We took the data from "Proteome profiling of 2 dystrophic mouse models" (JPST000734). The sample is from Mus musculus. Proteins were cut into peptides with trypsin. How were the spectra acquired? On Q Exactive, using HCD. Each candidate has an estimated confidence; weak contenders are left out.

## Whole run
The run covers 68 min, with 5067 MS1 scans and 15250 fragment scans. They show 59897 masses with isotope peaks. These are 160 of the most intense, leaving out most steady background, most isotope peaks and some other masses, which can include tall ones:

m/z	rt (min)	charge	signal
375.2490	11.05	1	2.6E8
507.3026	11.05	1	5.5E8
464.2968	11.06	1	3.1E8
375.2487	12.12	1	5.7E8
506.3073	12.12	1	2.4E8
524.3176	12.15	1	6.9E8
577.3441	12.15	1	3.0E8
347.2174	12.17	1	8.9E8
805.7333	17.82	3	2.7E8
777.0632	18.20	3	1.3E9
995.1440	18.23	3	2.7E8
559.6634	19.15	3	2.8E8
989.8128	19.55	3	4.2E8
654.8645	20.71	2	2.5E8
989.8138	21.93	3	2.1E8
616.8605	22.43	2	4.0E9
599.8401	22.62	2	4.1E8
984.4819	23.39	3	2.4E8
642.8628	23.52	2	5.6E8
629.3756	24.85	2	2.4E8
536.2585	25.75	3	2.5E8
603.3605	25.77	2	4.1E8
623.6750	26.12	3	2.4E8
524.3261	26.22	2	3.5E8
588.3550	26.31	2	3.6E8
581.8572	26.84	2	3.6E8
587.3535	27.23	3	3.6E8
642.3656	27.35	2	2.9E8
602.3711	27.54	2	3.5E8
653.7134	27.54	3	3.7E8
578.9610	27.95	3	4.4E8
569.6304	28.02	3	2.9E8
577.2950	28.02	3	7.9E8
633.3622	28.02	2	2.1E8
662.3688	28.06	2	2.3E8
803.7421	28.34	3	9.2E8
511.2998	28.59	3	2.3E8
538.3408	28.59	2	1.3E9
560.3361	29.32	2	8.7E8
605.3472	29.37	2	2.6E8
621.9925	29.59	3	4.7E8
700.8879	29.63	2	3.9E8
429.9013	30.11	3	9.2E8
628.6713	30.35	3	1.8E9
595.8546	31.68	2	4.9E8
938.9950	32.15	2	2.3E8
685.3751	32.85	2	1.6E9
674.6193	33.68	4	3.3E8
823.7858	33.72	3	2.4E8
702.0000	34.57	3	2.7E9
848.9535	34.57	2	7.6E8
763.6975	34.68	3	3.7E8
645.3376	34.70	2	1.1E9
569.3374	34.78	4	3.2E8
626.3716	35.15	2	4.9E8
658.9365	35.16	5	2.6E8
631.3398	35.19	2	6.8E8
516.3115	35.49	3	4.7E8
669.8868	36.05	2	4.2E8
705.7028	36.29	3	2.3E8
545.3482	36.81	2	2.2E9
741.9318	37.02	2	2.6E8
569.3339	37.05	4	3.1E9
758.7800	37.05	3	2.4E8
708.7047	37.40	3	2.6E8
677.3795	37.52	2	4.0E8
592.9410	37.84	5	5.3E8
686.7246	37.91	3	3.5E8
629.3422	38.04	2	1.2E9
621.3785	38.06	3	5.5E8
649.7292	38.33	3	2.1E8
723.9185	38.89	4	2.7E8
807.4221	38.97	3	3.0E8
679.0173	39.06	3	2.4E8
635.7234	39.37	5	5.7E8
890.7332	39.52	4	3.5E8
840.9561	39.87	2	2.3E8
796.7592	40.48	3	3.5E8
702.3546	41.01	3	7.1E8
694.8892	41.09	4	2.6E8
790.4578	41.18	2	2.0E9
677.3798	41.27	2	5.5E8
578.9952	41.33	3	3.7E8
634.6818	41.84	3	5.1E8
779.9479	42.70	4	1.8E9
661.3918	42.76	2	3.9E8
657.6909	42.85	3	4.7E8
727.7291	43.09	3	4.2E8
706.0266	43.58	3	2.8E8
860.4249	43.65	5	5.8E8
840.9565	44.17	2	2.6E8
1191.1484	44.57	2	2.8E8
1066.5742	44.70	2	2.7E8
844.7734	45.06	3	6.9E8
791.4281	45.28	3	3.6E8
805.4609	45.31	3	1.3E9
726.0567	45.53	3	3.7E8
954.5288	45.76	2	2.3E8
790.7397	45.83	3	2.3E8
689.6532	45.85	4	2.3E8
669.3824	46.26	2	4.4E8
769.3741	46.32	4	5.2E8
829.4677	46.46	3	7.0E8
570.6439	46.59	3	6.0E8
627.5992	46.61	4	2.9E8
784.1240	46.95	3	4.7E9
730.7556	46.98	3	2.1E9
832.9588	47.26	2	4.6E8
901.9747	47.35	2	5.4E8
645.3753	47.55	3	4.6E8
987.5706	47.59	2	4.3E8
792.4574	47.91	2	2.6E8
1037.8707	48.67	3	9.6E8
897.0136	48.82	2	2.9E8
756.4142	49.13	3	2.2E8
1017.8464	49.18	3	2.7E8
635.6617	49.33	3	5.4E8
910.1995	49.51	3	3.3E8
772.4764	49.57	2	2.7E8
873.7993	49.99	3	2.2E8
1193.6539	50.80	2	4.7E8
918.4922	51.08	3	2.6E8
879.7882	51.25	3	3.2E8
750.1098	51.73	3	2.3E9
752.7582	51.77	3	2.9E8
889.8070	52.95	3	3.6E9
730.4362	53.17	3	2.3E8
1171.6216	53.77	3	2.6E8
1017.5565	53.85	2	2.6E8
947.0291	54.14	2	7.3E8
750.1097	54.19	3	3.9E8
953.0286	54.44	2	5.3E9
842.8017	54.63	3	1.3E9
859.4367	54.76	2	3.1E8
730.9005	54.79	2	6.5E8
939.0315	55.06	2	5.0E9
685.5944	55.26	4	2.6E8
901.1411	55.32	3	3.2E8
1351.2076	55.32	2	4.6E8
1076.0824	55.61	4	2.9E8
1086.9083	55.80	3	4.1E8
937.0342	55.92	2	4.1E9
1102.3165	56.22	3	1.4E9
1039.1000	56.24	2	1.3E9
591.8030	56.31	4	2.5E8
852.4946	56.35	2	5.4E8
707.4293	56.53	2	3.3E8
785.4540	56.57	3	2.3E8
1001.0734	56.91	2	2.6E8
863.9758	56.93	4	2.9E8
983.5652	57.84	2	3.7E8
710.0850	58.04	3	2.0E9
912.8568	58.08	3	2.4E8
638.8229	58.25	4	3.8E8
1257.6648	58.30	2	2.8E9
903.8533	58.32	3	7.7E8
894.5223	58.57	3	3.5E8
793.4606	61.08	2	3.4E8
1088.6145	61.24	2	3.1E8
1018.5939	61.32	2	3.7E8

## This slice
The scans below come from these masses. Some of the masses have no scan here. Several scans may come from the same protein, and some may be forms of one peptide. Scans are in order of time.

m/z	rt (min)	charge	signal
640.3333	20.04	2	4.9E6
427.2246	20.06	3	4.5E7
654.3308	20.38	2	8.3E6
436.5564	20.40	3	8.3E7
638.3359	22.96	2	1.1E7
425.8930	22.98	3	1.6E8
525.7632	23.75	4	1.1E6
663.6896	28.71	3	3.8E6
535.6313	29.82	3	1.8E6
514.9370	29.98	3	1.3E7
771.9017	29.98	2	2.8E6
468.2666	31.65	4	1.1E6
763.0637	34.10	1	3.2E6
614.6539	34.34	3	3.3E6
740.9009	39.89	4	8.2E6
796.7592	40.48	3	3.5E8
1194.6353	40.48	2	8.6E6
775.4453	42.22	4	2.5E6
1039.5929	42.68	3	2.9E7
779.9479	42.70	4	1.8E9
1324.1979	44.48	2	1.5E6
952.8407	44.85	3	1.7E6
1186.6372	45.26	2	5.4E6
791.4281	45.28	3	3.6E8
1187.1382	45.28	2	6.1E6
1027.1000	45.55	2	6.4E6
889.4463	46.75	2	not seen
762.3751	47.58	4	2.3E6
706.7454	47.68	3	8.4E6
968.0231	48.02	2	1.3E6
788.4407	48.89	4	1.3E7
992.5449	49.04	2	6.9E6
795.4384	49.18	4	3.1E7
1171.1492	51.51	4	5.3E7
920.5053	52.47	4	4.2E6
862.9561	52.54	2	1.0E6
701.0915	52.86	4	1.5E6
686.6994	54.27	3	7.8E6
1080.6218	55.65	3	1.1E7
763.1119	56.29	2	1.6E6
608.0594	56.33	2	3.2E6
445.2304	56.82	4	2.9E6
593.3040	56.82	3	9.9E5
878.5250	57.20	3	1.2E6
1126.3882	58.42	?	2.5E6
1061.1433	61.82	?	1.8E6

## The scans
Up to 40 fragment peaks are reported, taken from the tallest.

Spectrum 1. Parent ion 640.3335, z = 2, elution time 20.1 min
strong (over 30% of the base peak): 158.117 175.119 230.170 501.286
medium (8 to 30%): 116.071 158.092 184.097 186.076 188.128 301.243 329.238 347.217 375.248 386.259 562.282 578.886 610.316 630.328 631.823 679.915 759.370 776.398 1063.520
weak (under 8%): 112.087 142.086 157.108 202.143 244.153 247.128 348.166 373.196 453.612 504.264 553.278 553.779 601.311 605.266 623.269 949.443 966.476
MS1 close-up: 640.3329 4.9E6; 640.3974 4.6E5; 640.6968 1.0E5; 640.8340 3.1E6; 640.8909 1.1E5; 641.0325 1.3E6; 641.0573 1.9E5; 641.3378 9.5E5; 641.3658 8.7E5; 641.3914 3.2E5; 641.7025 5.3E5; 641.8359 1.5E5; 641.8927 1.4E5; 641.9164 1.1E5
Proposed sequence: [TMT6plex]-VGDEEW[Trp->Kynurenin]RR
Confidence in the match: 0.90
Explained peaks: 112.087 = imm(R-17) | 157.108 = y_1-18 | 158.092 = y_1-17 | 175.119 = y_1 | 230.170 = cleaved tag | 301.243 = a_1 | 329.238 = b_1 | 386.259 = b_2 | 501.286 = b_3 | 504.264 = y_3-17 | 553.278 = b_7^2 | 553.779 = b_7^2+i | 605.266 = EEW[Trp->Kynurenin]R internal | 630.328 = b_4 | 631.823 = precursor-17^2 | 759.370 = b_5 | 949.443 = b_6

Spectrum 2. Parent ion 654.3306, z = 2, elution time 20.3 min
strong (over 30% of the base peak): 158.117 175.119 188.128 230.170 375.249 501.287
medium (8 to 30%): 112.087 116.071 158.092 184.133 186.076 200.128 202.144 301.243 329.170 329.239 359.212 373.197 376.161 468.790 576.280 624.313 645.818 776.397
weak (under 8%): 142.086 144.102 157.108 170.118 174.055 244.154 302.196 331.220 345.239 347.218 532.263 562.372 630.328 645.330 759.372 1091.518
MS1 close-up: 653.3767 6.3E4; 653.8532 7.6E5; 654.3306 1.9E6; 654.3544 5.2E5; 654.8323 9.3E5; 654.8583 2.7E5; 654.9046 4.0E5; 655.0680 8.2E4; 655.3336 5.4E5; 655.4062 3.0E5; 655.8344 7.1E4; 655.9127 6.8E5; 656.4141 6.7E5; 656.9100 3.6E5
Against scan 1, the neutral mass is about 27.99 Da heavier. Recurring here: scan 1's b_1, b_3, b_4, b_5 and y_1.
Proposed sequence: [TMT6plex]-VGDEEW[Dioxidation]RR
Confidence in the match: 0.90
Explained peaks: 112.087 = imm(R-17) | 157.108 = y_1-18 | 158.092 = y_1-17 | 175.119 = y_1 | 230.170 = cleaved tag | 301.243 = a_1 | 329.239 = b_1 | 331.220 = y_2 | 501.287 = b_3 | 532.263 = y_3-17 | 630.328 = b_4 | 645.330 = precursor-18^2 | 645.818 = precursor-17^2 | 759.372 = b_5

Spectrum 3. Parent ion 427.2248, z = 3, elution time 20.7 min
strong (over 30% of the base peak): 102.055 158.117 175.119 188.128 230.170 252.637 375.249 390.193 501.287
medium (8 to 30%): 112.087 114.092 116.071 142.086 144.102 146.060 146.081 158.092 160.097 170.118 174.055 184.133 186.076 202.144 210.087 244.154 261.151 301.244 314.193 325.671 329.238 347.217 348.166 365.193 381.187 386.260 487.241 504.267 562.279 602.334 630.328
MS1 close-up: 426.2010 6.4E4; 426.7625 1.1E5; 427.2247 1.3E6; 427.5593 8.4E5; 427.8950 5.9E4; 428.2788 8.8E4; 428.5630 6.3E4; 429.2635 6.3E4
Same neutral mass as scan 1, at another charge. Recurring here: that scan's b_1, b_2, b_3, b_4 and y_1.
Proposed sequence: [TMT6plex]-VGDEEW[Trp->Kynurenin]RR
Confidence in the match: 0.90
Explained peaks: 102.055 = imm(E) | 112.087 = imm(R-17) | 158.092 = y_1-17 | 175.119 = y_1 | 230.170 = cleaved tag | 252.637 = y_3-17^2 | 261.151 = y_3^2 | 301.244 = a_1 | 314.193 = y_2-17 | 325.671 = y_4^2 | 329.238 = b_1 | 381.187 = y_5-18^2 | 386.260 = b_2 | 390.193 = y_5^2 | 501.287 = b_3 | 504.267 = y_3-17 | 602.334 = a_4 | 630.328 = b_4

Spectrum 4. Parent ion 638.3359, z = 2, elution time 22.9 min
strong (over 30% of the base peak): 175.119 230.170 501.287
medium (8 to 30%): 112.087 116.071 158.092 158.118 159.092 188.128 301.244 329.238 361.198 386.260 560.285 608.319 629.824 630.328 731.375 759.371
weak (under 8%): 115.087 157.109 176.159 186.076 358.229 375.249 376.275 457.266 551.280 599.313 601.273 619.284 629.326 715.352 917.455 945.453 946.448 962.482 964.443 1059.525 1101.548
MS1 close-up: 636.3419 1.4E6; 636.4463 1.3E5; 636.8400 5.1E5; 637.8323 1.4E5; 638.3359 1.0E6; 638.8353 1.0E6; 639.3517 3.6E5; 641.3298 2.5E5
Compared with scan 1, this peptide measures about 4.00 Da lighter. The peaks in common include that scan's b_1, b_2, b_3, b_4, b_5 and y_1. Moved by the same mass, divided by the ion's charge: scan 1's b_6 to 945.453, b_7^2 to 551.280.
Proposed sequence: [TMT6plex]-VGDEEWRR
Confidence in the match: 0.99
Explained peaks: 112.087 = imm(R-17) | 157.109 = y_1-18 | 158.092 = y_1-17 | 159.092 = imm(W) | 175.119 = y_1 | 230.170 = cleaved tag | 301.244 = a_1 | 329.238 = b_1 | 386.260 = b_2 | 501.287 = b_3 | 551.280 = b_7^2 | 601.273 = EEWR internal | 629.326 = precursor-18^2 | 629.824 = precursor-17^2 | 630.328 = b_4 | 731.375 = a_5 | 759.371 = b_5 | 917.455 = a_6 | 945.453 = b_6 | 946.448 = b_6+i | 1101.548 = b_7

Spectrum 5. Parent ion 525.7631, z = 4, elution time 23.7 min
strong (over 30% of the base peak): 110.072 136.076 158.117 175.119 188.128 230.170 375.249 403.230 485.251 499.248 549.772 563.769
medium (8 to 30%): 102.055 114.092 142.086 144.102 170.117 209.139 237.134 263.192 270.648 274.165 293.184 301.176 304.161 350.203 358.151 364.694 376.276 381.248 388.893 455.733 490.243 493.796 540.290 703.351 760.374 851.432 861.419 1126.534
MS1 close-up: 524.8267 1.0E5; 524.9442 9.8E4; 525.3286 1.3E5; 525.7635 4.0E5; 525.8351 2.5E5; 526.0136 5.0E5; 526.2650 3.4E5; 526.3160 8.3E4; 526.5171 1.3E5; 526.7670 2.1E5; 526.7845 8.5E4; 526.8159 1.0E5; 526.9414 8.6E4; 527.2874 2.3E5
Proposed sequence: [TMT6plex]-RPTDD[Dehydrated]GGSEITGYHVER
Confidence in the match: 0.75
Other possibilities: [TMT6plex]-RPTD[Dehydrated]DGGSEITGYHVER 0.05
Explained peaks, assuming the first: 102.055 = imm(E) | 110.072 = imm(H) | 136.076 = imm(Y) | 175.119 = y_1 | 209.139 = HV-28 internal | 230.170 = cleaved tag | 237.134 = HV internal | 270.648 = y_4^2 | 304.161 = y_2 | 350.203 = b_4^2 | 358.151 = GYH internal | 403.230 = y_3 | 455.733 = b_7^2 | 490.243 = b_8-18^2 | 499.248 = b_8^2 | 540.290 = y_4 | 563.769 = b_9^2 | 703.351 = y_5 | 760.374 = y_6 | 861.419 = y_7 | 1126.534 = b_9

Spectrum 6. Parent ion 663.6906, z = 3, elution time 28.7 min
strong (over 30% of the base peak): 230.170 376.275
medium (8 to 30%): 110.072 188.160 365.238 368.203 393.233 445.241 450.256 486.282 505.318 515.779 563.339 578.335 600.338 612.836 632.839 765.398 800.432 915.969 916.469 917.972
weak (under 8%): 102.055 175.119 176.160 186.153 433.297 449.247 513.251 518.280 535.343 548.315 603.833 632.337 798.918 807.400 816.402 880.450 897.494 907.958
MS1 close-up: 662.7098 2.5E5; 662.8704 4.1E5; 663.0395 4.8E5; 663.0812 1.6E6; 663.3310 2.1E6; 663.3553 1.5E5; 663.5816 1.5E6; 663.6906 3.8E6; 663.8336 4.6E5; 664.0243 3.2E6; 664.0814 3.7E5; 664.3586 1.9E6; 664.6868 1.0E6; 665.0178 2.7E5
Proposed sequence: [TMT6plex]-YGISDEC[Carbamidomethyl]K[TMT6plex]SDK[TMT6plex]
Confidence in the match: 0.99
Explained peaks: 102.055 = imm(E) | 230.170 = cleaved tag | 365.238 = a_1 | 376.275 = y_1 | 393.233 = b_1 | 450.256 = b_2 | 535.343 = a_3 | 548.315 = y_5^2 | 563.339 = b_3 | 578.335 = y_3 | 603.833 = y_6-18^2 | 612.836 = y_6^2 | 765.398 = b_5 | 798.918 = y_10^2 | 807.400 = b_10^2

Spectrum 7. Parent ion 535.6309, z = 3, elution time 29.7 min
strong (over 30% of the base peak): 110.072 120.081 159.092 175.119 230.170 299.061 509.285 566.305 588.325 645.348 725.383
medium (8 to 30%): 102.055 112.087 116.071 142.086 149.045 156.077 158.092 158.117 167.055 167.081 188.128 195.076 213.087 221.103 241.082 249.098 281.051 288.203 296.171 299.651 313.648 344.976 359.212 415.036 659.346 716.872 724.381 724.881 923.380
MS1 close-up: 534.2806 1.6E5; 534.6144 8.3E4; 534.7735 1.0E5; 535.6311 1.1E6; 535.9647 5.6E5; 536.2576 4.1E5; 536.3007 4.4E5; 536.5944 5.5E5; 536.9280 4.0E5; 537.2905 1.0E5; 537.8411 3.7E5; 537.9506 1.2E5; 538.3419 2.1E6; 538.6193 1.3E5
Proposed sequence: [TMT6plex]-EEGK[TMT6plex]DNWIR
Confidence in the match: 0.99
Explained peaks: 102.055 = imm(E) | 112.087 = imm(R-17) | 158.092 = y_1-17 | 159.092 = imm(W) | 175.119 = y_1 | 230.170 = cleaved tag | 288.203 = y_2 | 359.212 = b_1 | 509.285 = b_5^2 | 566.305 = b_6^2 | 588.325 = y_4 | 659.346 = b_7^2

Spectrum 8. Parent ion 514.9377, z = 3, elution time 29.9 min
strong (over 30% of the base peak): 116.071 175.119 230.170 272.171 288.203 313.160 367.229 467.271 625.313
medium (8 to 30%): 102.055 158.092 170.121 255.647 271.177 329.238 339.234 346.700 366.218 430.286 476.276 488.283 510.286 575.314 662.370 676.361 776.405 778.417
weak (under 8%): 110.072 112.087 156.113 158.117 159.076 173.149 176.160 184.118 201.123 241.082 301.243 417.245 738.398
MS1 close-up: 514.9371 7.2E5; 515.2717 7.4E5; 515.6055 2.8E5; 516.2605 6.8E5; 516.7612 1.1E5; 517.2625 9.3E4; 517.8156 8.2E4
Proposed sequence: [TMT6plex]-HE[Methyl]DLETSAELR
Confidence in the match: 0.90
Explained peaks: 102.055 = imm(E) | 110.072 = imm(H) | 112.087 = imm(R-17) | 158.092 = y_1-17 | 159.076 = SA internal | 175.119 = y_1 | 184.118 = b_1^2 | 230.170 = cleaved tag | 255.647 = b_2^2 | 271.177 = y_2-17 | 288.203 = y_2 | 313.160 = b_3^2 | 339.234 = a_1 | 367.229 = b_1 | 417.245 = y_3 | 488.283 = y_4 | 510.286 = b_2 | 575.314 = y_5 | 625.313 = b_3 | 676.361 = y_6 | 738.398 = b_4

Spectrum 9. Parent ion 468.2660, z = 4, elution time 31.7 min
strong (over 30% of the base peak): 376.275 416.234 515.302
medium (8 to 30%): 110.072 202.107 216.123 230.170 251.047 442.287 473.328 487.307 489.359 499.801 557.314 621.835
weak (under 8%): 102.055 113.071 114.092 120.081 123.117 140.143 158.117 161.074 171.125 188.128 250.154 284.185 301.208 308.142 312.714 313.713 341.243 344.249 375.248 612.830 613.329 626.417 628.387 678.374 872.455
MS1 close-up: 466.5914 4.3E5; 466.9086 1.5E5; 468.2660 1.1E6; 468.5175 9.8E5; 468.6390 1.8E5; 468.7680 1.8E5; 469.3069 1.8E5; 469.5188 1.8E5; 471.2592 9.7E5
Proposed sequence: [TMT6plex]-ADVLEDDRTHIK[TMT6plex]
Confidence in the match: 0.99
Explained peaks: 102.055 = imm(E) | 110.072 = imm(H) | 230.170 = cleaved tag | 301.208 = b_1 | 313.713 = y_3^2 | 376.275 = y_1 | 416.234 = b_2 | 442.287 = y_5^2 | 487.307 = a_3 | 489.359 = y_2 | 499.801 = y_6^2 | 515.302 = b_3 | 557.314 = y_7^2 | 612.830 = y_8-18^2 | 613.329 = y_8-18^2+i | 621.835 = y_8^2 | 626.417 = y_3 | 628.387 = b_4 | 678.374 = y_9^2 | 872.455 = b_6

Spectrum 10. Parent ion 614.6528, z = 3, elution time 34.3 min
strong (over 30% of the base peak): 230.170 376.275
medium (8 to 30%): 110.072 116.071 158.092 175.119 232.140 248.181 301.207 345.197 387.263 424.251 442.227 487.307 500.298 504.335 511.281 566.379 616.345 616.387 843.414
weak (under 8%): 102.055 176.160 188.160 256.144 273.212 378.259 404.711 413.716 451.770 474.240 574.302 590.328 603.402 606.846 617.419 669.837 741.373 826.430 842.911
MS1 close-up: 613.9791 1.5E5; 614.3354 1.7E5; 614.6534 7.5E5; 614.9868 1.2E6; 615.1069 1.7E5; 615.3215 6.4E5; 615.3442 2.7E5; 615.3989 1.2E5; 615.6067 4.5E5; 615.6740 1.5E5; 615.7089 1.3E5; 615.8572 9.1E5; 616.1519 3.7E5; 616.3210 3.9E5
Proposed sequence: [TMT6plex]-DEAK[TMT6plex]FEC[Carbamidomethyl]E[Methyl]VSR
Confidence in the match: 0.30
Other possibilities: [TMT6plex]-DEAK[TMT6plex]FE[Methyl]C[Carbamidomethyl]EVSR 0.10
Explained peaks, assuming the first: 102.055 = imm(E) | 158.092 = y_1-17 | 175.119 = y_1 | 230.170 = cleaved tag | 345.197 = b_1 | 451.770 = b_4^2 | 474.240 = b_2 | 669.837 = b_7^2 | 741.373 = b_8^2

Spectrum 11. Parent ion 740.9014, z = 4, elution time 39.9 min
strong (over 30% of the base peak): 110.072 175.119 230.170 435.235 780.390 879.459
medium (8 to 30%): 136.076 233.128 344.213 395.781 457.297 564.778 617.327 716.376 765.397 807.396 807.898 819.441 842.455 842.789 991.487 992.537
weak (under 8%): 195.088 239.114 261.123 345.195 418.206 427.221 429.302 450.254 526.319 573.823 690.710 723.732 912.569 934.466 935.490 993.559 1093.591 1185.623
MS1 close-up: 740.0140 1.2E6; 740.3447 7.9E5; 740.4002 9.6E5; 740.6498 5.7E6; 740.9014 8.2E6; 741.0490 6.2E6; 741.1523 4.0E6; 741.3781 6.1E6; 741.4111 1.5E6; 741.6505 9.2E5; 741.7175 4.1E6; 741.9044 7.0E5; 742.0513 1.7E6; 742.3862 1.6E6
Proposed sequence: [TMT6plex]-YGISDEC[Carbamidomethyl]K[TMT6plex]SDK[TMT6plex]VVIQDPYR with an M+1 precursor
Confidence in the match: 0.80
Explained peaks: 136.076 = imm(Y) | 175.119 = y_1 | 230.170 = cleaved tag | 418.206 = y_3-17 | 435.235 = y_3 | 450.254 = b_2 | 690.710 = b_12^3 | 723.732 = b_13^3 | 765.397 = b_5 | 807.396 = b_10^2 | 807.898 = b_10^2+i | 842.455 = b_16^3 | 842.789 = b_16^3+i

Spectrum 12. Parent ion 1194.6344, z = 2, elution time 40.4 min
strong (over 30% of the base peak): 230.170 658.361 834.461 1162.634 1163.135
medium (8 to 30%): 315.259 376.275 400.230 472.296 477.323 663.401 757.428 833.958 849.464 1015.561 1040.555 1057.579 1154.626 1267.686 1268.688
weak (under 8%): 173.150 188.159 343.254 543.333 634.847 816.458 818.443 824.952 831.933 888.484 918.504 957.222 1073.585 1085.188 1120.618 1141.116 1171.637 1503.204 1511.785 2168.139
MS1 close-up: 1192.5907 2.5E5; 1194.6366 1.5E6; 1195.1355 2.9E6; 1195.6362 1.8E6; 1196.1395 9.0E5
Proposed sequence: [TMT6plex]-LEADVSGRPPPTM[Oxidation]EWTK[TMT6plex]
Confidence in the match: 0.99
Explained peaks: 230.170 = cleaved tag | 315.259 = a_1 | 343.254 = b_1 | 376.275 = y_1 | 400.230 = VSGR internal | 472.296 = b_2 | 477.323 = y_2 | 543.333 = b_3 | 658.361 = b_4 | 663.401 = y_3 | 757.428 = b_5 | 1040.555 = b_8-17 | 1057.579 = b_8 | 1073.585 = y_7-64 | 1154.626 = b_9 | 1162.634 = precursor-64^2 | 1163.135 = precursor-64^2+i | 1267.686 = y_9-64 | 1268.688 = y_9-64+i

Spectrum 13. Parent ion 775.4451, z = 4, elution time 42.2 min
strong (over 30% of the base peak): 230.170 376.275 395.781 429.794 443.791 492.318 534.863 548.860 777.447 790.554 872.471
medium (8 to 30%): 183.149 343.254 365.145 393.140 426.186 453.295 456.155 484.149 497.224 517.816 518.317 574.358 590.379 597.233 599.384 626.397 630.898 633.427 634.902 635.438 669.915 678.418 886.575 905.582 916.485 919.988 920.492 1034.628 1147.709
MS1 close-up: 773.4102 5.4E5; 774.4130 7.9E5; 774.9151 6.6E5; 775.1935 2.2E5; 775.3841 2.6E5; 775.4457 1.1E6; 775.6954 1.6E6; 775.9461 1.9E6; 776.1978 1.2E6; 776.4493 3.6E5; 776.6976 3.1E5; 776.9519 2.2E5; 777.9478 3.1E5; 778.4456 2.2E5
Proposed sequence: [TMT6plex]-LK[TMT6plex]GEPLTASPD[Dehydrated]C[Carbamidomethyl]EIIEDGK[TMT6plex]K[TMT6plex]
Confidence in the match: 0.75
Other possibilities: [TMT6plex]-LK[TMT6plex]GEPLTASPDC[Carbamidomethyl]E[Dehydrated]IIEDGK[TMT6plex]K[TMT6plex] 0.10
Explained peaks, assuming the first: 230.170 = cleaved tag | 343.254 = b_1 | 376.275 = y_1 | 395.781 = y_3^2 | 443.791 = b_4^2 | 453.295 = y_4^2 | 484.149 = PD[Dehydrated]C[Carbamidomethyl]E internal | 492.318 = b_5^2 | 517.816 = y_5^2 | 518.317 = y_5^2+i | 548.860 = b_6^2 | 574.358 = y_6^2 | 590.379 = b_7-18^2 | 597.233 = PD[Dehydrated]C[Carbamidomethyl]EI internal | 599.384 = b_7^2 | 630.898 = y_7^2 | 634.902 = b_8^2 | 678.418 = b_9^2 | 790.554 = y_3 | 872.471 = y_11^2 | 886.575 = b_4 | 905.582 = y_4 | 919.988 = b_13^2 | 920.492 = b_13^2+i | 1034.628 = y_5 | 1147.709 = y_6

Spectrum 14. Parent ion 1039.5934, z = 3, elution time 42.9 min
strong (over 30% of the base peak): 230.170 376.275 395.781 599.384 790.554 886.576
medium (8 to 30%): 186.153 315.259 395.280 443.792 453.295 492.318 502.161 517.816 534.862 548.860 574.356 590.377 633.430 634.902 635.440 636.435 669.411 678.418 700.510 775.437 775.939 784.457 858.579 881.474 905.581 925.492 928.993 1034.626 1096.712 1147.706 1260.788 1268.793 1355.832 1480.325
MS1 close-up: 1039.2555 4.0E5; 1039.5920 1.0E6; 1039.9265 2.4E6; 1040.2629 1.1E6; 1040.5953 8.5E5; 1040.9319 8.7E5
Proposed sequence: [TMT6plex]-LK[TMT6plex]GEPLTASPDC[Carbamidomethyl]EIIEDGK[TMT6plex]K[TMT6plex]
Confidence in the match: 0.99
Explained peaks: 230.170 = cleaved tag | 315.259 = a_1 | 376.275 = y_1 | 395.781 = y_3^2 | 443.792 = b_4^2 | 453.295 = y_4^2 | 492.318 = b_5^2 | 502.161 = PDC[Carbamidomethyl]E internal | 517.816 = y_5^2 | 548.860 = b_6^2 | 574.356 = y_6^2 | 590.377 = b_7-18^2 | 599.384 = b_7^2 | 634.902 = b_8^2 | 669.411 = b_9-18^2 | 678.418 = b_9^2 | 700.510 = b_2 | 775.437 = y_9^2 | 775.939 = b_11-17^2 | 784.457 = b_11^2 | 790.554 = y_3 | 858.579 = a_4 | 881.474 = y_11^2 | 886.576 = b_4 | 905.581 = y_4 | 928.993 = b_13^2 | 1034.626 = y_5 | 1096.712 = b_6 | 1147.706 = y_6 | 1260.788 = y_7 | 1268.793 = b_8 | 1355.832 = b_9

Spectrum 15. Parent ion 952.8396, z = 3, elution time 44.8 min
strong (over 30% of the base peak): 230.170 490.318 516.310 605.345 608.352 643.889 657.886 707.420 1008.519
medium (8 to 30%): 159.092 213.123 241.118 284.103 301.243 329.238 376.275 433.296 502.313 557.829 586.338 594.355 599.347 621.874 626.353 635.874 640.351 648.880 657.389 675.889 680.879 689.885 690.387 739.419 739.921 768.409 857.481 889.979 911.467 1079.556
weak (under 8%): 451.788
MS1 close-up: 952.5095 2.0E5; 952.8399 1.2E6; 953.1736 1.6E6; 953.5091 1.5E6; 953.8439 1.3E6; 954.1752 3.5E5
Proposed sequence: [TMT6plex]-VSK[TMT6plex]EEM[Oxidation]TVVWNAPE[Methyl]YDGGK[TMT6plex]
Confidence in the match: 0.90
Explained peaks: 159.092 = imm(W) | 213.123 = PE[Methyl]-28 internal | 230.170 = cleaved tag | 241.118 = PE[Methyl] internal | 301.243 = a_1 | 329.238 = b_1 | 376.275 = y_1 | 433.296 = y_2 | 451.788 = b_4^2 | 490.318 = y_3 | 516.310 = b_5^2 | 605.345 = y_4 | 640.351 = b_7^2 | 680.879 = b_8-18^2 | 689.885 = b_8^2 | 690.387 = b_8^2+i | 739.419 = b_9^2 | 739.921 = b_9^2+i | 768.409 = y_5 | 911.467 = y_6 | 1008.519 = y_7 | 1079.556 = y_8

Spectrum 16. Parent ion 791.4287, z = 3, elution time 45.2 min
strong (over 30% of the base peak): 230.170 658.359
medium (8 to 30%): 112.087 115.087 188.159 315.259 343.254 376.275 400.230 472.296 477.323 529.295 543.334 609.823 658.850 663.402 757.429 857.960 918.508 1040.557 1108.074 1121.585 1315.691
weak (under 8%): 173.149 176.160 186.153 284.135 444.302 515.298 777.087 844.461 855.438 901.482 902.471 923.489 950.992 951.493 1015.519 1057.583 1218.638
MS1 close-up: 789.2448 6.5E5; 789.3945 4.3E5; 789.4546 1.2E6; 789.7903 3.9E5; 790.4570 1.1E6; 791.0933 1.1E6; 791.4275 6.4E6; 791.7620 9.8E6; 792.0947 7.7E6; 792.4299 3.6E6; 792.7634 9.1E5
Against scan 12, the neutral mass is about 15.99 Da lighter. Recurring here: scan 12's b_2, b_3, b_4, b_5, b_8, y_1, y_2 and y_3.
Proposed sequence: [TMT6plex]-LEADVSGRPPPTMEWTK[TMT6plex]
Confidence in the match: 0.99
Explained peaks: 112.087 = imm(R-17) | 230.170 = cleaved tag | 315.259 = a_1 | 343.254 = b_1 | 376.275 = y_1 | 400.230 = VSGR internal | 444.302 = a_2 | 472.296 = b_2 | 477.323 = y_2 | 529.295 = b_8^2 | 543.334 = b_3 | 609.823 = y_8^2 | 658.359 = b_4 | 663.402 = y_3 | 757.429 = b_5 | 844.461 = b_6 | 855.438 = b_14^2 | 857.960 = y_13^2 | 901.482 = b_7 | 923.489 = y_5 | 950.992 = y_15^2 | 951.493 = y_15^2+i | 1015.519 = y_16^2 | 1040.557 = b_8-17 | 1057.583 = b_8 | 1121.585 = y_7 | 1218.638 = y_8 | 1315.691 = y_9

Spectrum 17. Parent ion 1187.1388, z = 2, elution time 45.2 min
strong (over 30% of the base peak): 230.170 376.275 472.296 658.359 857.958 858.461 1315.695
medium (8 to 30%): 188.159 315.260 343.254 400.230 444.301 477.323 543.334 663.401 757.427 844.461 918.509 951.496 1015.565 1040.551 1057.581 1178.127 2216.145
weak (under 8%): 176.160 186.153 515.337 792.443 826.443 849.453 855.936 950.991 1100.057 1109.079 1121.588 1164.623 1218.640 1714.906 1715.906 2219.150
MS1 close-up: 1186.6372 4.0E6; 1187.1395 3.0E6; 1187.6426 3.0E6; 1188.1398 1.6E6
Proposed sequence: [TMT6plex]-LEADVSGRPPPTMEWTK[TMT6plex] with an M+1 precursor
Confidence in the match: 0.99
Explained peaks: 230.170 = cleaved tag | 315.260 = a_1 | 343.254 = b_1 | 376.275 = y_1 | 400.230 = VSGR internal | 444.301 = a_2 | 472.296 = b_2 | 477.323 = y_2 | 515.337 = a_3 | 543.334 = b_3 | 658.359 = b_4 | 663.401 = y_3 | 757.427 = b_5 | 792.443 = y_4 | 826.443 = b_6-18 | 844.461 = b_6 | 849.453 = y_13-17^2 | 857.958 = y_13^2 | 858.461 = y_13^2+i | 950.991 = y_15^2 | 951.496 = y_15^2+i | 1040.551 = b_8-17 | 1057.581 = b_8 | 1121.588 = y_7 | 1178.127 = precursor-17^2 | 1218.640 = y_8 | 1315.695 = y_9 | 1714.906 = y_13 | 1715.906 = y_13+i

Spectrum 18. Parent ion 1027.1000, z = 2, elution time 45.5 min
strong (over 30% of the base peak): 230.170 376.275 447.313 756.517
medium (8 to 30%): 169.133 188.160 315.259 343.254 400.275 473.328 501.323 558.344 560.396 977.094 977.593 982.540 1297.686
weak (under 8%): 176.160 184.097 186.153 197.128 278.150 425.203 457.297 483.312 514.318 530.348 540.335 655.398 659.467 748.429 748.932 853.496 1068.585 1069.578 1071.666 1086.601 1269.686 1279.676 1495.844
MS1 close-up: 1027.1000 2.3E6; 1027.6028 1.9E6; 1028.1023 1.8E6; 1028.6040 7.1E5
Proposed sequence: [TMT6plex]-IGTGPPTESK[Succinyl]PVIAK[TMT6plex]
Confidence in the match: 0.90
Explained peaks: 169.133 = PV-28 internal | 197.128 = PV internal | 230.170 = cleaved tag | 315.259 = a_1 | 343.254 = b_1 | 376.275 = y_1 | 400.275 = b_2 | 425.203 = PPTE internal | 447.313 = y_2 | 473.328 = a_3 | 483.312 = b_3-18 | 501.323 = b_3 | 530.348 = a_4 | 540.335 = b_4-18 | 558.344 = b_4 | 560.396 = y_3 | 655.398 = b_5 | 659.467 = y_4 | 748.429 = y_11^2 | 748.932 = y_11^2+i | 756.517 = y_5 | 853.496 = b_7 | 982.540 = b_8 | 1069.578 = b_9 | 1071.666 = y_7 | 1269.686 = a_10 | 1279.676 = b_10-18 | 1297.686 = b_10 | 1495.844 = y_11

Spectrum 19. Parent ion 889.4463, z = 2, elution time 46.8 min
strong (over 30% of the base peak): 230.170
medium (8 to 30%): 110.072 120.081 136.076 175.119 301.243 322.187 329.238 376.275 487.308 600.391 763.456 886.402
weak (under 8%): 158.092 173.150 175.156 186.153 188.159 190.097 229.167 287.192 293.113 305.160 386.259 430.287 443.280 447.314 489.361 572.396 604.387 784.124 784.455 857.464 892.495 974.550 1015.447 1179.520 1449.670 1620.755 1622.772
Proposed sequence: [TMT6plex]-VTGLYEGNTYEFR
Confidence in the match: 0.90
Explained peaks: 120.081 = imm(F) | 136.076 = imm(Y) | 158.092 = y_1-17 | 175.119 = y_1 | 230.170 = cleaved tag | 293.113 = YE internal | 301.243 = a_1 | 305.160 = y_2-17 | 322.187 = y_2 | 329.238 = b_1 | 430.287 = b_2 | 487.308 = b_3 | 572.396 = a_4 | 600.391 = b_4 | 763.456 = b_5 | 886.402 = y_7 | 892.495 = b_6 | 1015.447 = y_8 | 1449.670 = y_12

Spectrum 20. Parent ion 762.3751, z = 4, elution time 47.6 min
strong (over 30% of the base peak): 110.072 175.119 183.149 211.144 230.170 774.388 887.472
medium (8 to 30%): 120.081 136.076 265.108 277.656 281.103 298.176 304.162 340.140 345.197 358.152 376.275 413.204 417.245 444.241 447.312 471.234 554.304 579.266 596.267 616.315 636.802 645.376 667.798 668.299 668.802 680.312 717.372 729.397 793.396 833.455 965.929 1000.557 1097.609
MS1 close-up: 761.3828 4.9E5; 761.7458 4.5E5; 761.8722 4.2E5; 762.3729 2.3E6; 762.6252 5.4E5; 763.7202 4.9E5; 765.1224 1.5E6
Proposed sequence: [TMT6plex]-DSM[Oxidation]TISW[Trp->Kynurenin]HEPLSDGGSPILGYHIER
Confidence in the match: 0.85
Explained peaks: 110.072 = imm(H) | 136.076 = imm(Y) | 175.119 = y_1 | 183.149 = PL-28 internal | 211.144 = PL internal | 230.170 = cleaved tag | 277.656 = y_4^2 | 298.176 = PLS internal | 304.162 = y_2 | 345.197 = b_1 | 358.152 = GYH internal | 413.204 = PLSD internal | 417.245 = y_3 | 444.241 = y_7^2 | 471.234 = LGYH internal | 554.304 = y_4 | 579.266 = b_3 | 616.315 = b_4-64 | 668.802 = b_9^2 | 680.312 = b_4 | 717.372 = y_5 | 729.397 = b_5-64 | 774.388 = y_6 | 793.396 = b_5 | 887.472 = y_7 | 1000.557 = y_8 | 1097.609 = y_9

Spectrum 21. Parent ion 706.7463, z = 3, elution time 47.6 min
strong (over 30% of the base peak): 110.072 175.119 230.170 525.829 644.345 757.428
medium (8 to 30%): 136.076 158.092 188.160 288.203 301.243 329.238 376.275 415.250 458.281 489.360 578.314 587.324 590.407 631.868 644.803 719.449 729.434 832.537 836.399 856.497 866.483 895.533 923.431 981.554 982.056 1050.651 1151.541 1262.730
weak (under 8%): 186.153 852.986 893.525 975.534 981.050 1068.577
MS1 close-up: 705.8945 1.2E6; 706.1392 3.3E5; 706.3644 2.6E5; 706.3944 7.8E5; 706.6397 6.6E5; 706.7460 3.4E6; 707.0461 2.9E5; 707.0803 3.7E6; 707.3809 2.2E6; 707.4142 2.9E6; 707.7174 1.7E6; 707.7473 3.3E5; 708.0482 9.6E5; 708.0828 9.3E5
Proposed sequence: [TMT6plex]-VEEGIVPDK[TMT6plex]E[Methyl]YVLR
Confidence in the match: 0.85
Explained peaks: 136.076 = imm(Y) | 158.092 = y_1-17 | 175.119 = y_1 | 230.170 = cleaved tag | 288.203 = y_2 | 301.243 = a_1 | 329.238 = b_1 | 458.281 = b_2 | 525.829 = y_6^2 | 587.324 = b_3 | 631.868 = y_8^2 | 644.345 = b_4 | 729.434 = y_10-17^2 | 757.428 = b_5 | 856.497 = b_6 | 866.483 = b_11^2 | 975.534 = PDK[TMT6plex]E[Methyl]YV internal | 1050.651 = y_6 | 1068.577 = b_8 | 1262.730 = y_8

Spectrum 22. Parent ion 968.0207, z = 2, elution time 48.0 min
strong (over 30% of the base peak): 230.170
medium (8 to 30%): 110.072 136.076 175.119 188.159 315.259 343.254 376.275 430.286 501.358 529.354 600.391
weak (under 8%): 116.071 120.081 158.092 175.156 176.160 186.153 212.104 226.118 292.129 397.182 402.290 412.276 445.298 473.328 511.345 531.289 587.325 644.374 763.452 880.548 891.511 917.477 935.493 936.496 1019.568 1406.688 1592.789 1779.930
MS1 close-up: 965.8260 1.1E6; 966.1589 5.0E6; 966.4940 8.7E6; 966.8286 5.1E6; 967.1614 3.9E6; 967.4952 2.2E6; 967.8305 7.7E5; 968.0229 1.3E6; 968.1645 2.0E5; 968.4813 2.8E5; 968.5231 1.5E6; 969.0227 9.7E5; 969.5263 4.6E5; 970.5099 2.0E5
Proposed sequence: [TMT6plex]-ISVAYQQE[Methyl]ELVQER
Confidence in the match: 0.45
Other possibilities: [TMT6plex]-ISVAYQQEE[Methyl]LVQER 0.45
Explained peaks, assuming the first: 136.076 = imm(Y) | 158.092 = y_1-17 | 175.119 = y_1 | 230.170 = cleaved tag | 292.129 = YQ internal | 315.259 = a_1 | 343.254 = b_1 | 402.290 = a_2 | 412.276 = b_2-18 | 430.286 = b_2 | 501.358 = a_3 | 511.345 = b_3-18 | 529.354 = b_3 | 531.289 = y_4 | 600.391 = b_4 | 644.374 = y_5 | 763.452 = b_5 | 891.511 = b_6 | 1019.568 = b_7 | 1406.688 = y_11 | 1592.789 = y_13

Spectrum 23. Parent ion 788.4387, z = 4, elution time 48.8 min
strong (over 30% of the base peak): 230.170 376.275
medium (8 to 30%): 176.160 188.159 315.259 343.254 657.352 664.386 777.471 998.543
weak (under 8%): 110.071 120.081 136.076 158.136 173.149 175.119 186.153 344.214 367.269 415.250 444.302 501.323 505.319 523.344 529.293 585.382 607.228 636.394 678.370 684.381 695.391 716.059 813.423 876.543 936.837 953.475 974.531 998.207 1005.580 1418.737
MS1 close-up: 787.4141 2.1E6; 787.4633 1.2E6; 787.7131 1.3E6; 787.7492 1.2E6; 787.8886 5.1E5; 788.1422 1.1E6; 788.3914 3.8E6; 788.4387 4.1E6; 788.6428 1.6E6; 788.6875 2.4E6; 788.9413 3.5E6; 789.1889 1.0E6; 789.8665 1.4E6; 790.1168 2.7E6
Proposed sequence: [TMT6plex]-ITGYIVEYK[TMT6plex]EEGK[TMT6plex]EEW[Trp->Kynurenin]EK[TMT6plex]
Confidence in the match: 0.90
Explained peaks: 136.076 = imm(Y) | 230.170 = cleaved tag | 315.259 = a_1 | 343.254 = b_1 | 376.275 = y_1 | 444.302 = b_2 | 501.323 = b_3 | 505.319 = y_2 | 636.394 = a_4 | 664.386 = b_4 | 678.370 = y_3-17 | 684.381 = y_7^2 | 695.391 = y_3 | 716.059 = y_11^3 | 777.471 = b_5 | 813.423 = y_9^2 | 876.543 = b_6 | 936.837 = y_17^3 | 953.475 = y_5 | 1005.580 = b_7

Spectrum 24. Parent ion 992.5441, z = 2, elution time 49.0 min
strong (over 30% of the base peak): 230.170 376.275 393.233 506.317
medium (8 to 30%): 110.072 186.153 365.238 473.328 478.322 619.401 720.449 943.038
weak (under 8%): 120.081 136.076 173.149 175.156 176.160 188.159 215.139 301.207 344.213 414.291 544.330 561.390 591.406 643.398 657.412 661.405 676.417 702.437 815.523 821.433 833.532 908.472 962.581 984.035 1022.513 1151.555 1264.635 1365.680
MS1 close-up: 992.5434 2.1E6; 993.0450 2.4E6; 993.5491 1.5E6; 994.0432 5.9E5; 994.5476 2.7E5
Proposed sequence: [TMT6plex]-YILTLENSC[Carbamidomethyl]GK[Succinyl]K[TMT6plex]
Confidence in the match: 0.90
Explained peaks: 136.076 = imm(Y) | 215.139 = LT internal | 230.170 = cleaved tag | 365.238 = a_1 | 376.275 = y_1 | 393.233 = b_1 | 478.322 = a_2 | 506.317 = b_2 | 591.406 = a_3 | 619.401 = b_3 | 643.398 = y_3-18 | 661.405 = y_3 | 702.437 = b_4-18 | 720.449 = b_4 | 815.523 = b_5-18 | 821.433 = y_4 | 833.532 = b_5 | 908.472 = y_5 | 962.581 = b_6 | 984.035 = precursor-17^2 | 1022.513 = y_6 | 1151.555 = y_7 | 1264.635 = y_8 | 1365.680 = y_9

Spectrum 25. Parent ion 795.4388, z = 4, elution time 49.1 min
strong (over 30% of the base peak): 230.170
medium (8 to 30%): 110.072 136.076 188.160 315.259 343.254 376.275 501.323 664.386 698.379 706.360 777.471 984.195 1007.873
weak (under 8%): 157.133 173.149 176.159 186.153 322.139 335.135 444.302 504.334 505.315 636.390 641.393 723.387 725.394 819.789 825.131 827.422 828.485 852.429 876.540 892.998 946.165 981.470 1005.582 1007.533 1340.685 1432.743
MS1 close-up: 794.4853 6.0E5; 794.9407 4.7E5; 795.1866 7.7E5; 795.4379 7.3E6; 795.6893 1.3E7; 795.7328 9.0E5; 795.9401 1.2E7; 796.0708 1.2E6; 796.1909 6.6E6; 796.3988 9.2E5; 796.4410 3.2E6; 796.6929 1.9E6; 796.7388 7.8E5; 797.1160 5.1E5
Against scan 23, the neutral mass is about 28.00 Da heavier. Recurring here: that scan's b_2, b_3, b_4, b_5, b_6, b_7, y_1 and y_2. Moved by the same mass, divided by the ion's charge: that scan's y_3 to 723.387, y_5 to 981.470, y_7^2 to 698.379, y_9^2 to 827.422, y_11^3 to 725.394.
Proposed sequence: [TMT6plex]-ITGYIVEYK[TMT6plex]EEGK[TMT6plex]EEW[Dioxidation]EK[TMT6plex]
Confidence in the match: 0.90
Explained peaks: 136.076 = imm(Y) | 230.170 = cleaved tag | 315.259 = a_1 | 322.139 = TGY internal | 343.254 = b_1 | 376.275 = y_1 | 444.302 = b_2 | 501.323 = b_3 | 505.315 = y_2 | 636.390 = a_4 | 664.386 = b_4 | 698.379 = y_7^2 | 706.360 = y_3-17 | 723.387 = y_3 | 725.394 = y_11^3 | 777.471 = b_5 | 827.422 = y_9^2 | 852.429 = y_4 | 876.540 = b_6 | 946.165 = y_17^3 | 981.470 = y_5 | 1005.582 = b_7

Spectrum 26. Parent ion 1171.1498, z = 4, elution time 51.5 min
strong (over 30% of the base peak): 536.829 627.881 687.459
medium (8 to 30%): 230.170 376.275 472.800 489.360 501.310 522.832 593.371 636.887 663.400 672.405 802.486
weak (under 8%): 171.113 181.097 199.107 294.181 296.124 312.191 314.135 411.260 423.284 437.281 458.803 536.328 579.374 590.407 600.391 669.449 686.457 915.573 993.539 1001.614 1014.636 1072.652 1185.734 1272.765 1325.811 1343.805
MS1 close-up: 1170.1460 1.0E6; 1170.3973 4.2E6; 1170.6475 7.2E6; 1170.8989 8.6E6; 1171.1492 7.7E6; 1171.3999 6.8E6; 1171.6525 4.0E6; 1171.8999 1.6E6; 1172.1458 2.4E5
Proposed sequence: [TMT6plex]-AK[TMT6plex]NTAGAISAPSESTGTIIC[Carbamidomethyl]K[TMT6plex]DEYEAPTIVLDPTIK[TMT6plex] with an M+3 precursor
Confidence in the match: 0.90
Explained peaks: 171.113 = PT-28 internal | 181.097 = PT-18 internal | 199.107 = PT internal | 230.170 = cleaved tag | 294.181 = PTI-18 internal | 296.124 = PSE-18 internal | 312.191 = PTI internal | 314.135 = PSE internal | 376.275 = y_1 | 411.260 = PTIV internal | 437.281 = b_4^2 | 472.800 = b_5^2 | 489.360 = y_2 | 501.310 = b_6^2 | 536.829 = b_7^2 | 590.407 = y_3 | 593.371 = b_8^2 | 627.881 = b_9-18^2 | 636.887 = b_9^2 | 663.400 = b_10-18^2 | 669.449 = y_4-18 | 672.405 = b_10^2 | 687.459 = y_4 | 802.486 = y_5 | 915.573 = y_6 | 993.539 = b_17-17^2 | 1001.614 = b_6 | 1014.636 = y_7 | 1072.652 = b_7 | 1185.734 = b_8 | 1272.765 = b_9 | 1343.805 = b_10

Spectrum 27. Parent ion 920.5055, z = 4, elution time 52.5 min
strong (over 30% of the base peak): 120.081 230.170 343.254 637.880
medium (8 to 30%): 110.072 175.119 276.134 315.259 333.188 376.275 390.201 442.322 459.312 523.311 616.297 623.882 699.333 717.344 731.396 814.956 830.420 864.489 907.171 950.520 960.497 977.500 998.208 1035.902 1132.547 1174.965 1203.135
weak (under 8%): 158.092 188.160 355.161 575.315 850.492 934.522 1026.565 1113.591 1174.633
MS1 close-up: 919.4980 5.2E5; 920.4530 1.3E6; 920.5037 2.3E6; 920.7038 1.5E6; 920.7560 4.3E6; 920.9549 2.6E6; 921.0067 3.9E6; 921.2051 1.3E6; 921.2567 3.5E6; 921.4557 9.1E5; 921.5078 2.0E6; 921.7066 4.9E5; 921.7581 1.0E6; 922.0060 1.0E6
Proposed sequence: [TMT6plex]-LVC[Carbamidomethyl]EVSK[TMT6plex]PGAEVIWYK[TMT6plex]GDE[Methyl]EIIETGR
Confidence in the match: 0.45
Other possibilities: [TMT6plex]-LVC[Carbamidomethyl]EVSK[TMT6plex]PGAEVIWYK[TMT6plex]GDEE[Methyl]IIETGR 0.45
Explained peaks, assuming the first: 158.092 = y_1-17 | 175.119 = y_1 | 230.170 = cleaved tag | 315.259 = a_1 | 333.188 = y_3 | 343.254 = b_1 | 355.161 = PGAE internal | 442.322 = b_2 | 575.315 = y_5 | 637.880 = b_7^2 | 731.396 = b_4 | 814.956 = b_11^2 | 864.489 = b_12^2 | 907.171 = b_18^3 | 950.520 = y_21^3 | 960.497 = y_8 | 1026.565 = y_23^3 | 1132.547 = y_10 | 1203.135 = y_19^2

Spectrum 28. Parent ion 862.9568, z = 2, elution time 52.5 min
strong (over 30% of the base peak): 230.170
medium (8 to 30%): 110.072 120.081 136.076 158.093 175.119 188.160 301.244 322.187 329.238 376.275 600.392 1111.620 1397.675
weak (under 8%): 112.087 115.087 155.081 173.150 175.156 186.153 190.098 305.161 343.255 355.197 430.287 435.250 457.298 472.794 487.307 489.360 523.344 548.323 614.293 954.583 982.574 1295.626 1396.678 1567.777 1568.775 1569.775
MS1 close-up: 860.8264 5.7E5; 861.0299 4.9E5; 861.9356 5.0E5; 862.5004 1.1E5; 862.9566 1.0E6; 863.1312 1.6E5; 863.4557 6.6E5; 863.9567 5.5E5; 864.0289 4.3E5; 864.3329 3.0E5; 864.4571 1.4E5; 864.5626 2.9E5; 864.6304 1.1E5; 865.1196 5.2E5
Proposed sequence: [TMT6plex]-VTGLT[Dehydrated]EGLEYEFR
Confidence in the match: 0.55
Other possibilities: [TMT6plex]-VTGLTE[Dehydrated]GLEYEFR 0.30
Explained peaks, assuming the first: 112.087 = imm(R-17) | 120.081 = imm(F) | 136.076 = imm(Y) | 158.093 = y_1-17 | 175.119 = y_1 | 230.170 = cleaved tag | 301.244 = a_1 | 305.161 = y_2-17 | 322.187 = y_2 | 329.238 = b_1 | 355.197 = TGLT[Dehydrated] internal | 430.287 = b_2 | 487.307 = b_3 | 600.392 = b_4 | 614.293 = y_4 | 954.583 = a_8 | 982.574 = b_8 | 1111.620 = b_9 | 1295.626 = y_11 | 1396.678 = y_12 | 1397.675 = y_12+i

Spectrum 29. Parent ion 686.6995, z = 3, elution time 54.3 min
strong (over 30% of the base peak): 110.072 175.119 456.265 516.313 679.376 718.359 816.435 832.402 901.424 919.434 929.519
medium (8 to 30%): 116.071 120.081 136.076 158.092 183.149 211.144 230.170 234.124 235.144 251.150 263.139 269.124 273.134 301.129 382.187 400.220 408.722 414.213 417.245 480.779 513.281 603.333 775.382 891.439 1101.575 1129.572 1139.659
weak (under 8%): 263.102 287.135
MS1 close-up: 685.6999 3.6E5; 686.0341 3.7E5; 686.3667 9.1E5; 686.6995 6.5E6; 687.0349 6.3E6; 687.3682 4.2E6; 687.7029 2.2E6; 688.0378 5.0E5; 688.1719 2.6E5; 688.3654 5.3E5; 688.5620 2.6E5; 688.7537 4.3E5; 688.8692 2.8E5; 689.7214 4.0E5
Proposed sequence: [TMT6plex]-PEFDGGSPILHYVLER
Confidence in the match: 0.99
Explained peaks: 110.072 = imm(H) | 120.081 = imm(F) | 136.076 = imm(Y) | 158.092 = y_1-17 | 175.119 = y_1 | 183.149 = PI-28 internal | 211.144 = PI internal | 230.170 = cleaved tag | 235.144 = YV-28 internal | 251.150 = LH internal | 263.102 = FD internal | 263.139 = YV internal | 273.134 = HY-28 internal | 287.135 = y_2-17 | 301.129 = HY internal | 400.220 = y_3-17 | 408.722 = y_6^2 | 414.213 = LHY internal | 417.245 = y_3 | 456.265 = b_2 | 513.281 = LHYV internal | 516.313 = y_4 | 603.333 = b_3 | 679.376 = y_5 | 718.359 = b_4 | 775.382 = b_5 | 816.435 = y_6 | 832.402 = b_6 | 891.439 = a_7 | 901.424 = b_7-18 | 919.434 = b_7 | 929.519 = y_7 | 1101.575 = a_9 | 1129.572 = b_9 | 1139.659 = y_9

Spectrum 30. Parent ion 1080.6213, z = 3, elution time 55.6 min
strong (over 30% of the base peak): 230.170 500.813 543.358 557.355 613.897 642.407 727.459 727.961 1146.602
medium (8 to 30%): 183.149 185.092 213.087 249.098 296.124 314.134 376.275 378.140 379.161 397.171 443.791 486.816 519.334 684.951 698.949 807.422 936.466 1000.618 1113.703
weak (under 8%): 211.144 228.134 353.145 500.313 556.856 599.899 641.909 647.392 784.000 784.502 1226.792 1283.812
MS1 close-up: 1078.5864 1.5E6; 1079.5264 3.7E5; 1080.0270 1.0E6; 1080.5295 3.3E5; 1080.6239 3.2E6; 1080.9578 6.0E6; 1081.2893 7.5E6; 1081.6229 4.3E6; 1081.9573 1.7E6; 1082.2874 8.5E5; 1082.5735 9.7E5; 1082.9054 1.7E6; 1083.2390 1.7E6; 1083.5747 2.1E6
Proposed sequence: [TMT6plex]-VK[TMT6plex]AENIIGLGLPDTTIPIEC[Carbamidomethyl]QE[Methyl]K[TMT6plex]
Confidence in the match: 0.90
Explained peaks: 183.149 = LP-28 internal | 185.092 = PD-28 internal | 211.144 = LP internal | 213.087 = PD internal | 228.134 = NI internal | 230.170 = cleaved tag | 296.124 = PDT-18 internal | 314.134 = PDT internal | 376.275 = y_1 | 443.791 = b_4^2 | 500.813 = b_5^2 | 519.334 = y_2 | 557.355 = b_6^2 | 613.897 = b_7^2 | 642.407 = b_8^2 | 647.392 = y_3 | 698.949 = b_9^2 | 727.459 = b_10^2 | 727.961 = b_10^2+i | 784.000 = b_11^2 | 784.502 = b_11^2+i | 807.422 = y_4 | 936.466 = y_5 | 1000.618 = b_5 | 1113.703 = b_6 | 1146.602 = y_7 | 1226.792 = b_7 | 1283.812 = b_8

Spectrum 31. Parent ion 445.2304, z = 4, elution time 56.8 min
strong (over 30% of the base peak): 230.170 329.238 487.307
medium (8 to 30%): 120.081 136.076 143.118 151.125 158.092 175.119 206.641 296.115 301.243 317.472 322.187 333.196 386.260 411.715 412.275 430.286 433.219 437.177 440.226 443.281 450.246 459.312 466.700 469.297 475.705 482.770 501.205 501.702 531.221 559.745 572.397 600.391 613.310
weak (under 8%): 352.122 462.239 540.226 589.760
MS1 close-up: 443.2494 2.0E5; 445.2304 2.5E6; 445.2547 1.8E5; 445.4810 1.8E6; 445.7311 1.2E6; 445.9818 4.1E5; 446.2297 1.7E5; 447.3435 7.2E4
The same neutral mass as scan 19, at another charge, but 10 min later. Recurring here: scan 19's b_1, b_2, b_3, b_4, y_1 and y_2.
Proposed sequence: [TMT6plex]-VTGLYEGNTYEFR
Confidence in the match: 0.98
Explained peaks: 120.081 = imm(F) | 136.076 = imm(Y) | 158.092 = y_1-17 | 175.119 = y_1 | 230.170 = cleaved tag | 301.243 = a_1 | 322.187 = y_2 | 329.238 = b_1 | 412.275 = b_2-18 | 430.286 = b_2 | 433.219 = y_3-18 | 459.312 = a_3 | 469.297 = b_3-18 | 487.307 = b_3 | 572.397 = a_4 | 589.760 = y_9^2 | 600.391 = b_4

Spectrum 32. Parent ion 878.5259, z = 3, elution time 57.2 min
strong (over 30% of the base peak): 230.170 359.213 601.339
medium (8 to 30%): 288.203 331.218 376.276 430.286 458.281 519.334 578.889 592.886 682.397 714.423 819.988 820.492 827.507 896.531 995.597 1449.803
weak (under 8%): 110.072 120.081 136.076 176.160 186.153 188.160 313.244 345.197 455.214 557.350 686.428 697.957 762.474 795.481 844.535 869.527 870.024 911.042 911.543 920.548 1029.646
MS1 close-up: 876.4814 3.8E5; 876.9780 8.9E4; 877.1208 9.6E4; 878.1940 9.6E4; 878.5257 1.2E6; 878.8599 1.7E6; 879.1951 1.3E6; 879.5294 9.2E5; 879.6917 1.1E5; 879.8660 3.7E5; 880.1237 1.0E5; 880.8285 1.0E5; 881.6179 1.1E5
Proposed sequence: [TMT6plex]-EVE[Methyl]LLK[TMT6plex]PIEDVTIYE[Methyl]K[TMT6plex]
Confidence in the match: 0.90
Explained peaks: 136.076 = imm(Y) | 230.170 = cleaved tag | 331.218 = a_1 | 359.213 = b_1 | 376.276 = y_1 | 430.286 = a_2 | 455.214 = PIED internal | 458.281 = b_2 | 519.334 = y_2 | 592.886 = b_6^2 | 601.339 = b_3 | 682.397 = y_3 | 686.428 = a_4 | 697.957 = b_8^2 | 714.423 = b_4 | 762.474 = b_9^2 | 795.481 = y_4 | 819.988 = b_10^2 | 820.492 = b_10^2+i | 827.507 = b_5 | 869.527 = b_11^2 | 870.024 = b_11^2+i | 896.531 = y_5 | 911.042 = b_12-18^2 | 911.543 = b_12-18^2+i | 995.597 = y_6 | 1449.803 = y_10

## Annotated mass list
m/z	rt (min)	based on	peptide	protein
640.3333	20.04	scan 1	[TMT6plex]-VGDEEW[Trp->Kynurenin]RR	Ttn
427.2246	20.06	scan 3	[TMT6plex]-VGDEEW[Trp->Kynurenin]RR	Ttn
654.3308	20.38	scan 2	[TMT6plex]-VGDEEW[Dioxidation]RR	Ttn
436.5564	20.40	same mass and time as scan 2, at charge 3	[TMT6plex]-VGDEEW[Dioxidation]RR	Ttn
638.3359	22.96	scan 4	[TMT6plex]-VGDEEWRR	Ttn
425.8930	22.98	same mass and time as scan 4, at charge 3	[TMT6plex]-VGDEEWRR	Ttn
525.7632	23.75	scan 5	[TMT6plex]-RPTDD[Dehydrated]GGSEITGYHVER (uncertain)	Ttn, if the peptide is right
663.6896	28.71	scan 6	[TMT6plex]-YGISDEC[Carbamidomethyl]K[TMT6plex]SDK[TMT6plex]	Ttn
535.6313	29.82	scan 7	[TMT6plex]-EEGK[TMT6plex]DNWIR	Ttn
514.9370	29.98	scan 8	[TMT6plex]-HE[Methyl]DLETSAELR	Ttn
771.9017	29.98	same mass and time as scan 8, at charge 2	[TMT6plex]-HE[Methyl]DLETSAELR	Ttn
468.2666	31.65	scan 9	[TMT6plex]-ADVLEDDRTHIK[TMT6plex]	Ttn
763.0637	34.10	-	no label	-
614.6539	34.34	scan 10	[TMT6plex]-DEAK[TMT6plex]FEC[Carbamidomethyl]E[Methyl]VSR (only a guess)	Ttn, if the peptide is right
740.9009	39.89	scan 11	[TMT6plex]-YGISDEC[Carbamidomethyl]K[TMT6plex]SDK[TMT6plex]VVIQDPYR with an M+1 precursor (uncertain)	Ttn, if the peptide is right
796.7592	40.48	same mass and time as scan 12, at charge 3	[TMT6plex]-LEADVSGRPPPTM[Oxidation]EWTK[TMT6plex]	Ttn
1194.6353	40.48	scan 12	[TMT6plex]-LEADVSGRPPPTM[Oxidation]EWTK[TMT6plex]	Ttn
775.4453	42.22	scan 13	[TMT6plex]-LK[TMT6plex]GEPLTASPD[Dehydrated]C[Carbamidomethyl]EIIEDGK[TMT6plex]K[TMT6plex] (site uncertain)	Ttn
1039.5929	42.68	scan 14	[TMT6plex]-LK[TMT6plex]GEPLTASPDC[Carbamidomethyl]EIIEDGK[TMT6plex]K[TMT6plex]	Ttn
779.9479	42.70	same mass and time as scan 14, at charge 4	[TMT6plex]-LK[TMT6plex]GEPLTASPDC[Carbamidomethyl]EIIEDGK[TMT6plex]K[TMT6plex]	Ttn
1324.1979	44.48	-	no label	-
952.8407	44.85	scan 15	[TMT6plex]-VSK[TMT6plex]EEM[Oxidation]TVVWNAPE[Methyl]YDGGK[TMT6plex]	Ttn
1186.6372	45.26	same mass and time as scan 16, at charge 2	[TMT6plex]-LEADVSGRPPPTMEWTK[TMT6plex]	Ttn
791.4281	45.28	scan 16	[TMT6plex]-LEADVSGRPPPTMEWTK[TMT6plex]	Ttn
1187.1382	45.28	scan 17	[TMT6plex]-LEADVSGRPPPTMEWTK[TMT6plex] with an M+1 precursor	Ttn
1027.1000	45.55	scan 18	[TMT6plex]-IGTGPPTESK[Succinyl]PVIAK[TMT6plex]	Ttn
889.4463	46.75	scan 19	[TMT6plex]-VTGLYEGNTYEFR	Ttn
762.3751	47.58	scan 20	[TMT6plex]-DSM[Oxidation]TISW[Trp->Kynurenin]HEPLSDGGSPILGYHIER	Ttn
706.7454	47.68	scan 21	[TMT6plex]-VEEGIVPDK[TMT6plex]E[Methyl]YVLR	Ttn
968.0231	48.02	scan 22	[TMT6plex]-ISVAYQQE[Methyl]ELVQER (site uncertain)	Ttn
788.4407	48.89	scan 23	[TMT6plex]-ITGYIVEYK[TMT6plex]EEGK[TMT6plex]EEW[Trp->Kynurenin]EK[TMT6plex]	Ttn
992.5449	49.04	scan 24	[TMT6plex]-YILTLENSC[Carbamidomethyl]GK[Succinyl]K[TMT6plex]	Ttn
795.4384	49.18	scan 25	[TMT6plex]-ITGYIVEYK[TMT6plex]EEGK[TMT6plex]EEW[Dioxidation]EK[TMT6plex]	Ttn
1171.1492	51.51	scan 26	[TMT6plex]-AK[TMT6plex]NTAGAISAPSESTGTIIC[Carbamidomethyl]K[TMT6plex]DEYEAPTIVLDPTIK[TMT6plex] with an M+3 precursor	Ttn
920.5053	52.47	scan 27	[TMT6plex]-LVC[Carbamidomethyl]EVSK[TMT6plex]PGAEVIWYK[TMT6plex]GDE[Methyl]EIIETGR (site uncertain)	Ttn
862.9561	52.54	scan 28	[TMT6plex]-VTGLT[Dehydrated]EGLEYEFR (site uncertain)	Ttn
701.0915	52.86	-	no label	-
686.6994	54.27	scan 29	[TMT6plex]-PEFDGGSPILHYVLER	Ttn
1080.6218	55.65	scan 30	[TMT6plex]-VK[TMT6plex]AENIIGLGLPDTTIPIEC[Carbamidomethyl]QE[Methyl]K[TMT6plex]	Ttn
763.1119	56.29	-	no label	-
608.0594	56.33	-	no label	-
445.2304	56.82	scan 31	[TMT6plex]-VTGLYEGNTYEFR	Ttn
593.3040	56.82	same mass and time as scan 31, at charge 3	[TMT6plex]-VTGLYEGNTYEFR	Ttn
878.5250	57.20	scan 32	[TMT6plex]-EVE[Methyl]LLK[TMT6plex]PIEDVTIYE[Methyl]K[TMT6plex]	Ttn
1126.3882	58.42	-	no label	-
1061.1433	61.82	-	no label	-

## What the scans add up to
- Scans 1, 2, 3, 4, 6, 7, 8, 9, 12, 13, 14, 15, 16, 17, 18, 19, 20, 21, 22, 23, 24, 25, 26, 27, 28, 29, 30, 31 and 32: 21 peptides of Titin (Ttn, A2ASS6). These scans cover residues 9706-9716, 11285-11298, 13185-13200, 13574-13593, 14271-14296, 15121-15129, 16135-16148, 16292-16307, 17368-17378, 18241-18258, 18646-18657, 18943-18950, 19271-19293, 19553-19565, 20165-20179, 20196-20214, 21553-21564, 22026-22038, 22139-22174, 23062-23086 and 23270-23286 of its 35213 residues. Scans 5, 10 and 11 may belong here too.